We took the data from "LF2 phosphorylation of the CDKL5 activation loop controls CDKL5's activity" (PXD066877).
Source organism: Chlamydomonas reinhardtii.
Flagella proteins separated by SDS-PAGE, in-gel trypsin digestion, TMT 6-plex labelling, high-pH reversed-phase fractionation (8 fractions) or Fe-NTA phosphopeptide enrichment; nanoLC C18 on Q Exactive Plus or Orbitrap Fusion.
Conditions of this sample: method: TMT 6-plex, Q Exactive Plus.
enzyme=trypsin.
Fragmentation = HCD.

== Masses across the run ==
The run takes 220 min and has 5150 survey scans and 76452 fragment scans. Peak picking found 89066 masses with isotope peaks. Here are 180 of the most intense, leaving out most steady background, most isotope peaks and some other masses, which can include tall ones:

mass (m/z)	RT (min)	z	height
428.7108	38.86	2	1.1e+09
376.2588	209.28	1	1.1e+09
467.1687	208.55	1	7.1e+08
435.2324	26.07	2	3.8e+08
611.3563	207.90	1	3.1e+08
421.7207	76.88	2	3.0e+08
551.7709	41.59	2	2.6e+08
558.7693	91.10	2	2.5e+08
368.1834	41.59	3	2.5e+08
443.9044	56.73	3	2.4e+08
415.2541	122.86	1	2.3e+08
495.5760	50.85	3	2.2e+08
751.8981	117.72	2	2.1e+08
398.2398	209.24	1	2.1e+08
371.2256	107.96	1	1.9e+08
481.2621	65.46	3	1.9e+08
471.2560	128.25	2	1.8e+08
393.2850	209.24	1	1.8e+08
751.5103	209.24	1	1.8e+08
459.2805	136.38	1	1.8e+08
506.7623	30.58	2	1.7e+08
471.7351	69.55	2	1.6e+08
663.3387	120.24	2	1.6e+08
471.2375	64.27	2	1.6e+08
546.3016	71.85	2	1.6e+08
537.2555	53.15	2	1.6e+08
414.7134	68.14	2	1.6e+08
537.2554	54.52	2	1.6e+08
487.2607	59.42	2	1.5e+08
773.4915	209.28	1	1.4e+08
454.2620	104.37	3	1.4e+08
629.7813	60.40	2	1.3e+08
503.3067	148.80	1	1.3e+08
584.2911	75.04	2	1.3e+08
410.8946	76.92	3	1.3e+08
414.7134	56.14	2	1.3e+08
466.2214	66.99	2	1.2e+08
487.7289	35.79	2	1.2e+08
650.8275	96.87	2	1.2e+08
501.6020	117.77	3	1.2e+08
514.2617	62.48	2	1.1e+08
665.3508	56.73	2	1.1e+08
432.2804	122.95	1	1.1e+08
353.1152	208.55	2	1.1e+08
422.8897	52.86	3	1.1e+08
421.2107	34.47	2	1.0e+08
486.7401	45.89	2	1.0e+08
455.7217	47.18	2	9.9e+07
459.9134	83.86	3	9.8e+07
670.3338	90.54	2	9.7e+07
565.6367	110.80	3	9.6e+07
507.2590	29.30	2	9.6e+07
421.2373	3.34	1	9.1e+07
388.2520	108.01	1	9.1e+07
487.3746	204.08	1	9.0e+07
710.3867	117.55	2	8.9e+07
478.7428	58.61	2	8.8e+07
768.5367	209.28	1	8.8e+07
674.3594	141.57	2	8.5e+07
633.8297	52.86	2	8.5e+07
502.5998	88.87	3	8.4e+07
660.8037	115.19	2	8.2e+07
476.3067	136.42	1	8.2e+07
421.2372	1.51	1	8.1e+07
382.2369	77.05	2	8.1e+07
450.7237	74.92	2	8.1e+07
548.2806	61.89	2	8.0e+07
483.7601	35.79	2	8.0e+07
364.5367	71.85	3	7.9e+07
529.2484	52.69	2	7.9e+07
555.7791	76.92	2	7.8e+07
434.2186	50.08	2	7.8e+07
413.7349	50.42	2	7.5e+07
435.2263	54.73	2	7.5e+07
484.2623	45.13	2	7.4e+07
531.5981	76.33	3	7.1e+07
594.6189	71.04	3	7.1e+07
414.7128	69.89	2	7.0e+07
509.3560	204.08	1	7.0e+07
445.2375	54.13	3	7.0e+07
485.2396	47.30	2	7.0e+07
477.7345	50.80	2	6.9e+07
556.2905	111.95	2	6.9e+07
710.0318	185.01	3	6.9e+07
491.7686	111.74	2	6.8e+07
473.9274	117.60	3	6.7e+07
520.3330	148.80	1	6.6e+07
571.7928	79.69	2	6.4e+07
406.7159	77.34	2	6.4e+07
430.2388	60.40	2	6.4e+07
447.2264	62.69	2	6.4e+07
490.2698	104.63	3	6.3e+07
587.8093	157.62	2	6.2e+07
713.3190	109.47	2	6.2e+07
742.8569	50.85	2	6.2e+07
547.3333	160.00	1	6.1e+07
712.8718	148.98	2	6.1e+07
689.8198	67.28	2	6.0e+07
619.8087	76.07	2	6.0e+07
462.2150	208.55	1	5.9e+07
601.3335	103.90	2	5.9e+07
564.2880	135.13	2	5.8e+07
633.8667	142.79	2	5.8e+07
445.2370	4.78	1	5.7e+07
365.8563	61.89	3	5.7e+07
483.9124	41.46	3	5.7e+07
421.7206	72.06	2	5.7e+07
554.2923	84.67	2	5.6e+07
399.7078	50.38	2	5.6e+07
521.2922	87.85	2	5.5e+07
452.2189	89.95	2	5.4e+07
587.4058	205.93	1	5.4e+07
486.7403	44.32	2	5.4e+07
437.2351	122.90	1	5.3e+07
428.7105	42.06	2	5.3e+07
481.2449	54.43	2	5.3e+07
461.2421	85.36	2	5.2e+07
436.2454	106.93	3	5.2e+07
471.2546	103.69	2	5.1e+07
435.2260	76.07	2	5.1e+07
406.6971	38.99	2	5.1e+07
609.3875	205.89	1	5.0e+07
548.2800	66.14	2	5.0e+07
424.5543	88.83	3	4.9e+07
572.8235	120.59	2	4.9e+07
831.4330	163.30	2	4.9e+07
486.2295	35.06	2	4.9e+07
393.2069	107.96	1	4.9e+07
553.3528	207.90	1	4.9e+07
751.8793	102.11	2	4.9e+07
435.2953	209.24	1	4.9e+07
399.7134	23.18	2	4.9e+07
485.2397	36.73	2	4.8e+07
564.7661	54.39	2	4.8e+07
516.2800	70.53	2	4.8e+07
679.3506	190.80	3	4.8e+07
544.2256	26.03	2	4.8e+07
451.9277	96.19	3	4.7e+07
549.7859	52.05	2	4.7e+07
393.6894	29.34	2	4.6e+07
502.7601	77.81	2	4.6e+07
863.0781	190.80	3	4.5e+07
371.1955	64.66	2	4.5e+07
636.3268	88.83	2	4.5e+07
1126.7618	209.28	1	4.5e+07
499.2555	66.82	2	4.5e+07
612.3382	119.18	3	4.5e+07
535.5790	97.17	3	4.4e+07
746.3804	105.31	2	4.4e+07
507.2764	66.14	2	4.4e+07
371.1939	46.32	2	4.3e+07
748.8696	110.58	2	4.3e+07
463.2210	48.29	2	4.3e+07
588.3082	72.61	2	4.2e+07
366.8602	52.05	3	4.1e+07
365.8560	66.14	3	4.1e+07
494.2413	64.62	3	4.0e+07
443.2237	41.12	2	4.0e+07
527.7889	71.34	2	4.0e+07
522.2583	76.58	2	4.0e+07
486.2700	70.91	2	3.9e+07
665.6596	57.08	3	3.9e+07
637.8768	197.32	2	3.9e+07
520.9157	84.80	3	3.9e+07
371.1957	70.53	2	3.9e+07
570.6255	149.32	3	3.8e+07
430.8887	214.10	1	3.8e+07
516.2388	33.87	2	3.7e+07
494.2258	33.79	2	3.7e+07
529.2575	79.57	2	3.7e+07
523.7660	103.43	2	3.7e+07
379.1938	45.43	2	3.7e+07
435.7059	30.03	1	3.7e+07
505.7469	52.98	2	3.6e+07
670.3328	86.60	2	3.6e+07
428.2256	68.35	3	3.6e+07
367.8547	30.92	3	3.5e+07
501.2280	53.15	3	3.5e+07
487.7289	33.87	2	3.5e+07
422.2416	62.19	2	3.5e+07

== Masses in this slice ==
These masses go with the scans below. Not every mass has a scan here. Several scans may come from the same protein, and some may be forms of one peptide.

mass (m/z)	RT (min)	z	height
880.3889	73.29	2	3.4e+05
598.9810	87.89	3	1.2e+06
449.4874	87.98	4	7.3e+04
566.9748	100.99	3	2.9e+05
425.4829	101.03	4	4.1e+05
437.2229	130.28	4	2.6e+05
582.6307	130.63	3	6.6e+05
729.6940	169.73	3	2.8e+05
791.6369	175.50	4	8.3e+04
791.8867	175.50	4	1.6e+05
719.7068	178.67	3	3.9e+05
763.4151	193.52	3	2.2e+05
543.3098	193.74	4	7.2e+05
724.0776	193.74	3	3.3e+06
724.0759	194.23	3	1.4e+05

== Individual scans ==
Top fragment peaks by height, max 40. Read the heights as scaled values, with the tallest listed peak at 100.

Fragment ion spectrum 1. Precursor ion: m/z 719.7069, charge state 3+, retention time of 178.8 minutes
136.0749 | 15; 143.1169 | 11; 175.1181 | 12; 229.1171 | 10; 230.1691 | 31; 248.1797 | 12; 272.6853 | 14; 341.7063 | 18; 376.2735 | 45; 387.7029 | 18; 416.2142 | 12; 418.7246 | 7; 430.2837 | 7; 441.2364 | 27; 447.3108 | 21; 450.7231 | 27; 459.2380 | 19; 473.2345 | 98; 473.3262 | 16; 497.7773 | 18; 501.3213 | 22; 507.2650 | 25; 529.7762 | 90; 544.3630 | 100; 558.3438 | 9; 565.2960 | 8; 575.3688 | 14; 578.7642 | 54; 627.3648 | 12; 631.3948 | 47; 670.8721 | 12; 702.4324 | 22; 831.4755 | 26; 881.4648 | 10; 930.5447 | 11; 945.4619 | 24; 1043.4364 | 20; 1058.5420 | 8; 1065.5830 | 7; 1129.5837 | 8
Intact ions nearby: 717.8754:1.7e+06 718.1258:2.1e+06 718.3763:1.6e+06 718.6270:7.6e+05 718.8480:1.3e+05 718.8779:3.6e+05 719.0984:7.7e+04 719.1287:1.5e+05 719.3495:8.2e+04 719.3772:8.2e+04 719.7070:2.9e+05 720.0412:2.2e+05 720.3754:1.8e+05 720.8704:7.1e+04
Suggested sequence: (tmt)-SLAGS(ph)M(ox)GNLAVEASPAK(tmt)
Conf.: 0.99
Matched peaks:
y1	376.2735
y2	447.3108
y3	544.3630
y3^2	272.6853
y4	631.3948
y5	702.4324
y6	831.4755
y7	930.5447
b2	430.2837
b3	501.3213
b4	558.3438
b8	1043.4364
b5-98	627.3648
b8-98	945.4619
b9-98	1058.5420
b10-98	1129.5837
a3	473.3262
VE internal	229.1171
whole tag	230.1691

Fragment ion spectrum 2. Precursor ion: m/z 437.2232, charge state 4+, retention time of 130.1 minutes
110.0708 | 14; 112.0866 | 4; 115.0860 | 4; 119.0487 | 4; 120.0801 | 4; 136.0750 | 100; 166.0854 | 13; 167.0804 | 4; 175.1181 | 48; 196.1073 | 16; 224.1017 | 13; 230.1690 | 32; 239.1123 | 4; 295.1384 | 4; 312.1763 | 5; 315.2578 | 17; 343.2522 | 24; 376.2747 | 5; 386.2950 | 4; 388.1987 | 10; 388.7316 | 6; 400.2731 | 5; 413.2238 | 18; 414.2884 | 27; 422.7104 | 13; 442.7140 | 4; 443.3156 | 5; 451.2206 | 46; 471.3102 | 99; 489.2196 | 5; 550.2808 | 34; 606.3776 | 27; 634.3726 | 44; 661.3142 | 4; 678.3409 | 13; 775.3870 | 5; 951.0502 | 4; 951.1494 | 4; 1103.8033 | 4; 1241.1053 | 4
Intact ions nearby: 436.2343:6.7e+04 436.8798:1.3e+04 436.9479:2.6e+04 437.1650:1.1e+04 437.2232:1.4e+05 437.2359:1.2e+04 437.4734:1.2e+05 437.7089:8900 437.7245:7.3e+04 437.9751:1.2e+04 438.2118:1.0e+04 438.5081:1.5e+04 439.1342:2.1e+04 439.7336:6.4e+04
Suggested sequence: (tmt)-LAGYLGS(ph)PQHTHR
Conf.: 0.99
Matched peaks:
y1	175.1181
y2	312.1763
y3	413.2238
y4	550.2808
y5	678.3409
y6	775.3870
y6^2	388.1987
b1	343.2522
b2	414.2884
b3	471.3102
b4	634.3726
y5-17	661.3142
y7-98^2	422.7104
y8-98^2	451.2206
a1	315.2578
a2	386.2950
a3	443.3156
a4	606.3776
HT internal	239.1123
immonium H	110.0708
immonium R-17	112.0866
immonium Y	136.0750
whole tag	230.1690

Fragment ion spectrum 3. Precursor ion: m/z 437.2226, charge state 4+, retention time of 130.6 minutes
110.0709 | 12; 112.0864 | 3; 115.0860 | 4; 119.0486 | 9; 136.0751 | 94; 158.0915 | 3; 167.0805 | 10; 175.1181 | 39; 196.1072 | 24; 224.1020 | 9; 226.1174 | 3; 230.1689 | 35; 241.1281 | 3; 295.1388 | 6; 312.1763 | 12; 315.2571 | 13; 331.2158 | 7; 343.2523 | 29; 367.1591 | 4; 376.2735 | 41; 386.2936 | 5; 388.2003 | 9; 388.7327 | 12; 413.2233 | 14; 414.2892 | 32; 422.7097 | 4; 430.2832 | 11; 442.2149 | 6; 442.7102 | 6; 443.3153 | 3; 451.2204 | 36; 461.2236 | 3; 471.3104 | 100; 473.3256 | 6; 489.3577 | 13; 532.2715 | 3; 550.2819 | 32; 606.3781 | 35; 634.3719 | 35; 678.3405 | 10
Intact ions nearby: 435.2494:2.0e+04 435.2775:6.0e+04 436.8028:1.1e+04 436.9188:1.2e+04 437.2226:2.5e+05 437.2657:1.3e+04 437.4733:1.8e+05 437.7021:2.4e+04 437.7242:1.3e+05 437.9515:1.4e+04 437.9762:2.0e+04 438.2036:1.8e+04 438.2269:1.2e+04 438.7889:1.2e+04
The same precursor as scan 2. The peaks in common include scan 2's b3, b4, y1, y2, y3, y4, y5 and y6^2.
Suggested sequence: (tmt)-LAGYLGS(ph)PQHTHR
Conf.: 0.99
Matched peaks:
y1	175.1181
y2	312.1763
y3	413.2233
y4	550.2819
y5	678.3405
y6^2	388.2003
b1	343.2523
b2	414.2892
b3	471.3104
b4	634.3719
y1-17	158.0915
y4-18	532.2715
y7-98^2	422.7097
y8-98^2	451.2204
a1	315.2571
a2	386.2936
a3	443.3153
a4	606.3781
PQ internal	226.1174
immonium H	110.0709
immonium R-17	112.0864
immonium Y	136.0751
whole tag	230.1689

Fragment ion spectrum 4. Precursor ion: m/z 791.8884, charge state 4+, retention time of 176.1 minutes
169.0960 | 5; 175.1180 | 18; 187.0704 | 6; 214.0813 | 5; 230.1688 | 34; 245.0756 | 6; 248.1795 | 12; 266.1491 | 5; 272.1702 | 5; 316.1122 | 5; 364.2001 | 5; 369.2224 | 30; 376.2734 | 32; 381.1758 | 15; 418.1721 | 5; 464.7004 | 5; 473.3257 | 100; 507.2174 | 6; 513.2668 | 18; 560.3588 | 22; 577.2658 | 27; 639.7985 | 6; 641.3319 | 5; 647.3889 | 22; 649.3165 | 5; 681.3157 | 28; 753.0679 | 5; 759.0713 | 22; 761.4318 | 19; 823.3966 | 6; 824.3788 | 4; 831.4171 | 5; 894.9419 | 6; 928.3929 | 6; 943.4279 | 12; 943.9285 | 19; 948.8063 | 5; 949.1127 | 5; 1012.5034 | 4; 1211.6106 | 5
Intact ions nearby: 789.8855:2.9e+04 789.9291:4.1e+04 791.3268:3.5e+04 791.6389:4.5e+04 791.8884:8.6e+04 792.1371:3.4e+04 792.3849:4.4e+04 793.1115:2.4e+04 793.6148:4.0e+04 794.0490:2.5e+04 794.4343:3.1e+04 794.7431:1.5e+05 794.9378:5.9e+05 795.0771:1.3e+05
Suggested sequence: (tmt)-M(ox)MS(ph)PRPPGVTPPAN(deam)GSLADEANSSPK(tmt) picked at isotope +1
Conf.: 0.90
Matched peaks:
y1	376.2734
y2	473.3257
y3	560.3588
y4	647.3889
y5	761.4318
b5	928.3929
b5^2	464.7004
b9^2	639.7985
y3-17^2	272.1702
y19-18^2	1012.5034
b3-98	577.2658
b10-98^2	641.3319
b10-18^2	681.3157
b14-98^2	831.4171
b16-18^2	943.4279
PA internal	169.0960
AN(deam) internal	187.0704
DE internal	245.0756
PPA internal	266.1491
ADE internal	316.1122
PPAN(deam) internal	381.1758
whole tag	230.1688
b16-18^2+i	943.9285

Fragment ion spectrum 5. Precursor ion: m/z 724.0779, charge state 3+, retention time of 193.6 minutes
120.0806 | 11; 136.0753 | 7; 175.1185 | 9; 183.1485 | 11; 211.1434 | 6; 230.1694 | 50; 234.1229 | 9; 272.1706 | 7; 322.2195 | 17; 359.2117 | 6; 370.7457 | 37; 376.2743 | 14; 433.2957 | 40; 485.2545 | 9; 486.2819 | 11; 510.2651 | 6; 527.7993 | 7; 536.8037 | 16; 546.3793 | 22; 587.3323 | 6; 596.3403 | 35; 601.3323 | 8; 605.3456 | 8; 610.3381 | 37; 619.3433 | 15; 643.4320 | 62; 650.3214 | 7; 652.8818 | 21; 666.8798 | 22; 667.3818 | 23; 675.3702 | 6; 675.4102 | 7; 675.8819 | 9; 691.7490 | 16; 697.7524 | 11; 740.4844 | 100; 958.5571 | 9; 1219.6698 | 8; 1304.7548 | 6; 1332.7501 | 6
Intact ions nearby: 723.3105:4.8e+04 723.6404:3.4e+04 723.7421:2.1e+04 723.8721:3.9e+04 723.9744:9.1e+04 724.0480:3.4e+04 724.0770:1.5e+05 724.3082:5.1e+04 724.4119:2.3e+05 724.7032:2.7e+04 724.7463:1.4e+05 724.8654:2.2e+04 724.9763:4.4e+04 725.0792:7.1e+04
Suggested sequence: (tmt)-EGS(ph)K(tmt)ETFLPPLGK(tmt)
Conf.: 0.90
Competing matches: (tmt)-EGSK(tmt)ET(ph)FLPPLGK(tmt), probability 0.05
Matched peaks (top candidate):
y1	376.2743
y2	433.2957
y3	546.3793
y4	643.4320
y4^2	322.2195
y5	740.4844
y5^2	370.7457
b1	359.2117
b3-98	485.2545
b5-98^2	486.2819
b6-98^2	536.8037
b7-98	1219.6698
b7-98^2	610.3381
b7-18^2	650.3214
b8-98	1332.7501
b8-98^2	666.8798
LP-28 internal	183.1485
LP internal	211.1434
immonium F	120.0806
whole tag	230.1694
b8-98^2+i	667.3818

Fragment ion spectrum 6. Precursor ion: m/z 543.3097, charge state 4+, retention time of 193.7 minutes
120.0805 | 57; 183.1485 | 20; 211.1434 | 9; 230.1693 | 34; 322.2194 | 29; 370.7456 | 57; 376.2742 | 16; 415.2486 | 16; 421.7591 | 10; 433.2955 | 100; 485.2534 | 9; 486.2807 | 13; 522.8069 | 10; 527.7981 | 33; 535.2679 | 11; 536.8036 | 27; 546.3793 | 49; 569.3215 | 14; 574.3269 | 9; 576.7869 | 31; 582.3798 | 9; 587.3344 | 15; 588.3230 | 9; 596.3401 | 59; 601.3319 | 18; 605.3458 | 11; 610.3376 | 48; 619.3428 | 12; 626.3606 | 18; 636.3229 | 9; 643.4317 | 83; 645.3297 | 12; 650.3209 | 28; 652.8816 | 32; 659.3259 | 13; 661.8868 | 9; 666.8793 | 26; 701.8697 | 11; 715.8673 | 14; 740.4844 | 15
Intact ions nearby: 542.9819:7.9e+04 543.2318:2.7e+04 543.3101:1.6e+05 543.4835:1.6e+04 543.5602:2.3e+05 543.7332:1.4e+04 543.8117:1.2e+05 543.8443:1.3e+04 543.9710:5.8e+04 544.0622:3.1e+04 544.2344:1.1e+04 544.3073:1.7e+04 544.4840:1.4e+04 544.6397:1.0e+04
The same neutral mass as scan 5, at another charge and at about the same time. Recurring here: scan 5's y1, y2, y3, y4, y4^2, y5 and y5^2.
Suggested sequence: (tmt)-EGS(ph)K(tmt)ETFLPPLGK(tmt)
Conf.: 0.99
Matched peaks:
y1	376.2742
y2	433.2955
y3	546.3793
y4	643.4317
y4^2	322.2194
y5	740.4844
y5^2	370.7456
b5^2	535.2679
b7^2	659.3259
b8^2	715.8673
b3-98	485.2534
b4-98^2	421.7591
b5-98^2	486.2807
b6-98^2	536.8036
b6-18^2	576.7869
b7-98^2	610.3376
b7-18^2	650.3209
b8-98^2	666.8793
LP-28 internal	183.1485
LP internal	211.1434
immonium F	120.0805
whole tag	230.1693

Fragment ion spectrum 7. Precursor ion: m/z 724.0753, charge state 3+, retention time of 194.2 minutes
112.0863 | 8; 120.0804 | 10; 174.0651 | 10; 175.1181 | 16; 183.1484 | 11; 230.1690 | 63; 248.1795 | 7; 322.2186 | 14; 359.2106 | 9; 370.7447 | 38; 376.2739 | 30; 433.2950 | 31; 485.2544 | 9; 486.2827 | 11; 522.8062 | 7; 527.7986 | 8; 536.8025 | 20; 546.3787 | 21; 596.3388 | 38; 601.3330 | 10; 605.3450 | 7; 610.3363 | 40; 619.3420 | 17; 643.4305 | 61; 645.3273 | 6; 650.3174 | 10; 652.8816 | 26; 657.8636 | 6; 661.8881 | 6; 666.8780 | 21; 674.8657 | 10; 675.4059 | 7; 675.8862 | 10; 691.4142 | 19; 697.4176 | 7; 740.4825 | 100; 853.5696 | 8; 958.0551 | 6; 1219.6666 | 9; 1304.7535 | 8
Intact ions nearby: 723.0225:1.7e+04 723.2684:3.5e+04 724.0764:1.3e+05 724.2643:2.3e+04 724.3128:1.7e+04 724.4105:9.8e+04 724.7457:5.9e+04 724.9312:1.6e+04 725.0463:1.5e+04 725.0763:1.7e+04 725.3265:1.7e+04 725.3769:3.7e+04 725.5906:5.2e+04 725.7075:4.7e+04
The same neutral mass as scan 6, at another charge. Shared peaks include that scan's y1, y2, y3, y4, y4^2, y5 and y5^2.
Suggested sequence: (tmt)-EGS(ph)K(tmt)ETFLPPLGK(tmt)
Conf.: 0.90
Competing matches: (tmt)-EGSK(tmt)ET(ph)FLPPLGK(tmt), probability 0.05
Matched peaks (top candidate):
y1	376.2739
y2	433.2950
y3	546.3787
y4	643.4305
y4^2	322.2186
y5	740.4825
y5^2	370.7447
y6	853.5696
b1	359.2106
b3-98	485.2544
b5-98^2	486.2827
b6-98^2	536.8025
b7-98	1219.6666
b7-98^2	610.3363
b7-18^2	650.3174
b8-98^2	666.8780
precursor-98^3	691.4142
immonium F	120.0804
whole tag	230.1690

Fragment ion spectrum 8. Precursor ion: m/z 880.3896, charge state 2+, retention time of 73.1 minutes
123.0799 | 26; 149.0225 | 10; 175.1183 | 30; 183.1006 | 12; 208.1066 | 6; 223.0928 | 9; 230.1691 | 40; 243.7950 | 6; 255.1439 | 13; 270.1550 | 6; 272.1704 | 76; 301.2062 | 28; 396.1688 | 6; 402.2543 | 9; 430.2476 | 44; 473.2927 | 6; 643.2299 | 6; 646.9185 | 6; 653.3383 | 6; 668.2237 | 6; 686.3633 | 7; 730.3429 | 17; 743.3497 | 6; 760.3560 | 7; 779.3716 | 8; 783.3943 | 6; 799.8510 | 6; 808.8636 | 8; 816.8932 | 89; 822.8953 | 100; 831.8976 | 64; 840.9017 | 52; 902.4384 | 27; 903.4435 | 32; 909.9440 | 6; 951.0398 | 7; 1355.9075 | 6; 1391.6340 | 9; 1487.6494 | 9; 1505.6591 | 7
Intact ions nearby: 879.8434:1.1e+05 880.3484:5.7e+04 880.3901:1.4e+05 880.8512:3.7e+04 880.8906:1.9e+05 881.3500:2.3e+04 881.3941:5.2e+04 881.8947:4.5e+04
Suggested sequence: no peptide assigned

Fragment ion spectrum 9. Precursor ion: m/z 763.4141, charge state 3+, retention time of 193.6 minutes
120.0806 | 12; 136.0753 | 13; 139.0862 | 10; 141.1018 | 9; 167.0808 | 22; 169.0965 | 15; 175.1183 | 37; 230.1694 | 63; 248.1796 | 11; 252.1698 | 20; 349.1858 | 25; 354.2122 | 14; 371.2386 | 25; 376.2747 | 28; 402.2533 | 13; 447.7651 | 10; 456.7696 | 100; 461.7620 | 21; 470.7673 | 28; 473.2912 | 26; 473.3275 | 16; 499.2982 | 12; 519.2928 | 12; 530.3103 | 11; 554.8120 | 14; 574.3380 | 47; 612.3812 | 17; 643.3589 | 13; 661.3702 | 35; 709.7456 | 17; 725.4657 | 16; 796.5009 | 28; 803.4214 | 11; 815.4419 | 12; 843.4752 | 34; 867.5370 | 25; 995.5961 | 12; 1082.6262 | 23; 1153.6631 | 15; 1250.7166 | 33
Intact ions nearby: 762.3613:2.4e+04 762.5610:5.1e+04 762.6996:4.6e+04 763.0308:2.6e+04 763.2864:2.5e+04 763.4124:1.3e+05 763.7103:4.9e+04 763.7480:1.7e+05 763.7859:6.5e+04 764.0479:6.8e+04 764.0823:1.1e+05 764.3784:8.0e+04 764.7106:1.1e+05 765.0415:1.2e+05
Suggested sequence: (tmt)-TAATSLS(ph)PPASQAALLQPVR
Conf.: 0.99
Matched peaks:
y1	175.1183
y3	371.2386
y4	499.2982
y5	612.3812
y6	725.4657
y7	796.5009
y8	867.5370
y9	995.5961
y10	1082.6262
y11	1153.6631
y12	1250.7166
b2	402.2533
b3	473.2912
b4	574.3380
b5	661.3702
y3-17	354.2122
b5-18	643.3589
b7-98	843.4752
PA-28 internal	141.1018
PA internal	169.0965
whole tag	230.1694

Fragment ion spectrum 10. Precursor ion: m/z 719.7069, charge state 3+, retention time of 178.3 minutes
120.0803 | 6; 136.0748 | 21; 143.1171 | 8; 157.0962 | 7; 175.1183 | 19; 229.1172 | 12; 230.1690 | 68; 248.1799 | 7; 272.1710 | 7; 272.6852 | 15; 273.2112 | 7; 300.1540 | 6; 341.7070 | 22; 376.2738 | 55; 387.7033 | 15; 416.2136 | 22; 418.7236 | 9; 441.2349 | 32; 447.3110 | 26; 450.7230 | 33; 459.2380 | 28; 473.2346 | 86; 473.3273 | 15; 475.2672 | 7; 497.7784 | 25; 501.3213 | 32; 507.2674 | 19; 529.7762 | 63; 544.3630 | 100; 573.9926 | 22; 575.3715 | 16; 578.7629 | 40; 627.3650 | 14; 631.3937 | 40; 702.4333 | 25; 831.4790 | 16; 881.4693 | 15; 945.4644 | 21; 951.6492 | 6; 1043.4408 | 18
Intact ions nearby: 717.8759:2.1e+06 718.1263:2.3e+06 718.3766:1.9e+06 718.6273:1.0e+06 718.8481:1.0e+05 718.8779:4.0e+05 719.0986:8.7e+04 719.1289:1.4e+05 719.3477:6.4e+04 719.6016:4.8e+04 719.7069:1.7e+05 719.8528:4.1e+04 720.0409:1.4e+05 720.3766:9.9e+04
The same precursor as scan 1. Shared peaks include that scan's b8, y1, y2, y3, y3^2, y4, y5 and y6.
Suggested sequence: (tmt)-SLAGS(ph)M(ox)GNLAVEASPAK(tmt)
Conf.: 0.99
Matched peaks:
y1	376.2738
y2	447.3110
y3	544.3630
y3^2	272.6852
y4	631.3937
y5	702.4333
y6	831.4790
b3	501.3213
b8	1043.4408
b5-98	627.3650
b8-98	945.4644
a3	473.3273
AVE internal	300.1540
whole tag	230.1690

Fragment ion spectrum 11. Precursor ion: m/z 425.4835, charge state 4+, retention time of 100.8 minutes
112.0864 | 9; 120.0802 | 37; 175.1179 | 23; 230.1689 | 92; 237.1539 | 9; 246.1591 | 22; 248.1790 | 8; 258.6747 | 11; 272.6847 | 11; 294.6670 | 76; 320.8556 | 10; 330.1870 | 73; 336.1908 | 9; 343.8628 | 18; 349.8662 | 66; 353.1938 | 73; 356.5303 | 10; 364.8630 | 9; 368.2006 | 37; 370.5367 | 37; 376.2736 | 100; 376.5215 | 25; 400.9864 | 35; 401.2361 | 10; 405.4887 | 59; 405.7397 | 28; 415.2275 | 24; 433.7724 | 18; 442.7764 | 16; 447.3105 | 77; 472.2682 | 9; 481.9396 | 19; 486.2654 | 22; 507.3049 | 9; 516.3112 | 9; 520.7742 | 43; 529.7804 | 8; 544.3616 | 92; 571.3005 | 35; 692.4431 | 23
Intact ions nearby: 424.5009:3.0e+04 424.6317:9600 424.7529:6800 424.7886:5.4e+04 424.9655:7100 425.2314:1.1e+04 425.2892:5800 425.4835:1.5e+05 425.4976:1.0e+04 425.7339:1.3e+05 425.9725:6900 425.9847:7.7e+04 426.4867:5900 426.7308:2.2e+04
Suggested sequence: (tmt)-SRDFPRS(ph)PAK(tmt)
Conf.: 0.99
Matched peaks:
y1	376.2736
y2	447.3105
y3	544.3616
y3^2	272.6847
b2^2	237.1539
b3^2	294.6670
b4^2	368.2006
b6^3	330.1870
y6-98^2	433.7724
y7-98^2	507.3049
b3-17	571.3005
b6-17^2	486.2654
precursor-98^4	400.9864
immonium R-17	112.0864
immonium F	120.0802
whole tag	230.1689
precursor-98^4+i	401.2361

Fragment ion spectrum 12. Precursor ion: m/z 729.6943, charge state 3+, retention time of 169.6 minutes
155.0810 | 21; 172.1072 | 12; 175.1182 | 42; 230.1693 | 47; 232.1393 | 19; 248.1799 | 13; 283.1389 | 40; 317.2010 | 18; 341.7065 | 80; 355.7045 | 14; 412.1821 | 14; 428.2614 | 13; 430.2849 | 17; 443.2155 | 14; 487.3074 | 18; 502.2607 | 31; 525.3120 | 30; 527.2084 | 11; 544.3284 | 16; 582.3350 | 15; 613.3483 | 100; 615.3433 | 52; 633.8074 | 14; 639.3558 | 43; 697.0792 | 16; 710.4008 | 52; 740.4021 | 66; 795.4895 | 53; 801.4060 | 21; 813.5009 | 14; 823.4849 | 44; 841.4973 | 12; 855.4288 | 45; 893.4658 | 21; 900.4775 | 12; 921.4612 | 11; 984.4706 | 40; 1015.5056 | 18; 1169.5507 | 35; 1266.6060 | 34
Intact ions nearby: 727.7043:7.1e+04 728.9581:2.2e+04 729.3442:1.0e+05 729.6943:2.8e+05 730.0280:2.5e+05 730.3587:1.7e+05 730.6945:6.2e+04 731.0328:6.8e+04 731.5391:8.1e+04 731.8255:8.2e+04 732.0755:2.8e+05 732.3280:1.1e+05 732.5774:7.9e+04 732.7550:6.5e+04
Suggested sequence: (tmt)-SLGGS(ph)PLPGQEDTGGPPVGR
Conf.: 0.99
Matched peaks:
y1	175.1182
y2	232.1393
y4	428.2614
y5	525.3120
y6	582.3350
y7	639.3558
y8	740.4021
y9	855.4288
y10	984.4706
y12	1169.5507
y13	1266.6060
y13^2	633.8074
b1	317.2010
b2	430.2849
b3	487.3074
b4	544.3284
b7	921.4612
b5-98	613.3483
b6-98	710.4008
b7-98	823.4849
a7	893.4658
PG internal	155.0810
PGQ internal	283.1389
PGQE internal	412.1821
PGQED internal	527.2084
whole tag	230.1693

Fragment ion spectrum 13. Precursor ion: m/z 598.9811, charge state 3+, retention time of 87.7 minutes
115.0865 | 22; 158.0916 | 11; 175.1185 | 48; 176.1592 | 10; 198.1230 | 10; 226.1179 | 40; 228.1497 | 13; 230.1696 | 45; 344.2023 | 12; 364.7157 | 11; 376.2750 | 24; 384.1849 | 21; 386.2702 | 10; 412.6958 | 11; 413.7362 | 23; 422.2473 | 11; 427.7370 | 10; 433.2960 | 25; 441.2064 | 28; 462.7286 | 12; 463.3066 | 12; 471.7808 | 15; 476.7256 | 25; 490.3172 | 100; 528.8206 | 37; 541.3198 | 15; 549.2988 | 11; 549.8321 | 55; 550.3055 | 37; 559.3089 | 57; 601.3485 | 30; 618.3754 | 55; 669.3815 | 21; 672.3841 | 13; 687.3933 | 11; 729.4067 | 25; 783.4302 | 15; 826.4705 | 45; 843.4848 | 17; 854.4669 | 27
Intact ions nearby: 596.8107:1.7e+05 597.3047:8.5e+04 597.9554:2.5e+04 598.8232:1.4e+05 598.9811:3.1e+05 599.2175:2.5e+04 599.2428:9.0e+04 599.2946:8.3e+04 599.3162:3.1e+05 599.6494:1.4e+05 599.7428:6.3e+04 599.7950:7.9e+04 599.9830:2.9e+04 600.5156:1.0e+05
Suggested sequence: (tmt)-RS(ph)VDGGAPQQGGK(tmt)
Conf.: 0.99
Matched peaks:
y1	376.2750
y2	433.2960
y3	490.3172
y4	618.3754
y6	843.4848
y6^2	422.2473
b1	386.2702
b4^2	384.1849
b5^2	412.6958
b6^2	441.2064
b7^2	476.7256
y4-17	601.3485
y5-17	729.4067
y6-17^2	413.7362
b2-98^2	228.1497
b4-98	669.3815
b6-98	783.4302
b7-98	854.4669
b7-98^2	427.7370
PQ-28 internal	198.1230
PQ internal	226.1179
whole tag	230.1696

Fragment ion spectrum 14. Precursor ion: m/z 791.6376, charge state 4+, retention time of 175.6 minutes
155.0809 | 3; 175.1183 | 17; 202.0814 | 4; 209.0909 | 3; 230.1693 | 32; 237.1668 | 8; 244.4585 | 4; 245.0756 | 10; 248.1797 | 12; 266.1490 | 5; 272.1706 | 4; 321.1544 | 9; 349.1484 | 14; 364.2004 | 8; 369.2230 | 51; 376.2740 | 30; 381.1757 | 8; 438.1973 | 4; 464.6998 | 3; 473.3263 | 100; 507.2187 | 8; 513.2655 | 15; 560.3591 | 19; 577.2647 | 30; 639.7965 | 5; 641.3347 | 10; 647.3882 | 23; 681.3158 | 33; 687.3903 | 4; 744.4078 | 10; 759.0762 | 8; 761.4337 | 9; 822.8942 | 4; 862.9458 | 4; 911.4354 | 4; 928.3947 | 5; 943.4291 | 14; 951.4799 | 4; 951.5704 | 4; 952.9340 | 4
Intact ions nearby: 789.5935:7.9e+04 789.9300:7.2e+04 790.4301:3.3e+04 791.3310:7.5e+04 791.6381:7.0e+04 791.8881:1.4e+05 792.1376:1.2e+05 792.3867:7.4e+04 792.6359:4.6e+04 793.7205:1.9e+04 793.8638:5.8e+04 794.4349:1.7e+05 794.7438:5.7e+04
Suggested sequence: (tmt)-M(ox)MS(ph)PRPPGVTPPAN(deam)GSLADEANSSPK(tmt)
Conf.: 0.75
Competing matches: (tmt)-M(ox)MS(ph)PRPPGVTPPANGSLADEANSSPK(tmt) picked at isotope +1, probability 0.10
Matched peaks (top candidate):
y1	376.2740
y2	473.3263
y2^2	237.1668
y3	560.3591
y4	647.3882
y5	761.4337
b5	928.3947
b5^2	464.6998
b9^2	639.7965
b13^2	822.8942
y3-17^2	272.1706
y5-17	744.4078
b3-98	577.2647
b10-98^2	641.3347
b10-18^2	681.3158
b16-18^2	943.4291
PG internal	155.0809
NS internal	202.0814
DE internal	245.0756
PPA internal	266.1490
PPAN(deam) internal	381.1757
PPAN(deam)G internal	438.1973
whole tag	230.1693

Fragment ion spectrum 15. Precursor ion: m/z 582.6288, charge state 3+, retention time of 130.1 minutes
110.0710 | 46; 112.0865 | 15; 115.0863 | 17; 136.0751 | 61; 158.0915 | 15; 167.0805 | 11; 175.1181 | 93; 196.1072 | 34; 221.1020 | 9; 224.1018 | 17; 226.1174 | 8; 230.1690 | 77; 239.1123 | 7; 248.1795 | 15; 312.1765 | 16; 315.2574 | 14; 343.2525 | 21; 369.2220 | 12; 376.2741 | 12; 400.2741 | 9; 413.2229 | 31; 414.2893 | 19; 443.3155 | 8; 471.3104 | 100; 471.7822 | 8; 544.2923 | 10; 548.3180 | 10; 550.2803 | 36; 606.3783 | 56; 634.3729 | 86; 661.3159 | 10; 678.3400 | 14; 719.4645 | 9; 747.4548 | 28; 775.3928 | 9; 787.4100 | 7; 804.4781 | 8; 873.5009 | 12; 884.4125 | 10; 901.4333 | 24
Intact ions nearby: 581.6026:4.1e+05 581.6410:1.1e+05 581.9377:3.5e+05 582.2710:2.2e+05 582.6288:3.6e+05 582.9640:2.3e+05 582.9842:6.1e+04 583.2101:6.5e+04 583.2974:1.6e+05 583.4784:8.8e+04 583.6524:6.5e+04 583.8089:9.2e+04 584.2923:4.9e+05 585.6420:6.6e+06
The same neutral mass as scan 2, in a different charge state and at about the same time. Shared peaks include that scan's b3, b4, y1, y2, y3, y4, y5 and y6.
Suggested sequence: (tmt)-LAGYLGS(ph)PQHTHR
Conf.: 0.99
Matched peaks:
y1	175.1181
y2	312.1765
y3	413.2229
y4	550.2803
y5	678.3400
y6	775.3928
b1	343.2525
b2	414.2893
b3	471.3104
b4	634.3729
b5	747.4548
b6	804.4781
y1-17	158.0915
y5-17	661.3159
y8-98	901.4333
b7-98	873.5009
a1	315.2574
a3	443.3155
a4	606.3783
a5	719.4645
HT-18 internal	221.1020
PQ internal	226.1174
HT internal	239.1123
immonium H	110.0710
immonium R-17	112.0865
immonium Y	136.0751
whole tag	230.1690

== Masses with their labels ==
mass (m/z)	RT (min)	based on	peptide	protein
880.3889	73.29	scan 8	not assigned	-
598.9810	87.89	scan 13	(tmt)-RS(ph)VDGGAPQQGGK(tmt)	Uncharacterized protein (A0A2K3D268)
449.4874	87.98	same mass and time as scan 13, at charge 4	(tmt)-RS(ph)VDGGAPQQGGK(tmt)	Uncharacterized protein (A0A2K3D268)
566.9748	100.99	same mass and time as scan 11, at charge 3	(tmt)-SRDFPRS(ph)PAK(tmt)	CTP synthase (A0A2K3DF88)
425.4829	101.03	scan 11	(tmt)-SRDFPRS(ph)PAK(tmt)	CTP synthase (A0A2K3DF88)
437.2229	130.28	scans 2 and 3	(tmt)-LAGYLGS(ph)PQHTHR	Uncharacterized protein (A0A2K3D268)
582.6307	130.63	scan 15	(tmt)-LAGYLGS(ph)PQHTHR	Uncharacterized protein (A0A2K3D268)
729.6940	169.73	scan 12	(tmt)-SLGGS(ph)PLPGQEDTGGPPVGR	Uncharacterized protein (A0A2K3D268)
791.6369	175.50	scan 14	(tmt)-M(ox)MS(ph)PRPPGVTPPAN(deam)GSLADEANSSPK(tmt) (uncertain)	Uncharacterized protein (A0A2K3D268)
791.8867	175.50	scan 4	(tmt)-M(ox)MS(ph)PRPPGVTPPAN(deam)GSLADEANSSPK(tmt) picked at isotope +1	Uncharacterized protein (A0A2K3D268)
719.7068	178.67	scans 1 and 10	(tmt)-SLAGS(ph)M(ox)GNLAVEASPAK(tmt)	CTP synthase (A0A2K3DF88)
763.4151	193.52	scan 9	(tmt)-TAATSLS(ph)PPASQAALLQPVR	Uncharacterized protein (A0A2K3D268)
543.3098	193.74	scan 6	(tmt)-EGS(ph)K(tmt)ETFLPPLGK(tmt)	Uncharacterized protein (A0A2K3D268)
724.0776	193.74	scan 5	(tmt)-EGS(ph)K(tmt)ETFLPPLGK(tmt) (site uncertain)	Uncharacterized protein (A0A2K3D268)
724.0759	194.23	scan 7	(tmt)-EGS(ph)K(tmt)ETFLPPLGK(tmt) (site uncertain)	Uncharacterized protein (A0A2K3D268)

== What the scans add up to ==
- Scans 1, 10 and 11: 2 peptides of CTP synthase (CHLRE_09g406050v5, A0A2K3DF88). These scans cover residues 563-589 of its 595 residues.
- Scans 2, 3, 4, 5, 6, 7, 9, 12, 13, 14 and 15: 6 peptides of Uncharacterized protein (CHLRE_12g489250v5, A0A2K3D268). These scans cover residues 174-193, 210-222, 1057-1082, 1088-1107, 1889-1901 and 1905-1917 of its 1924 residues.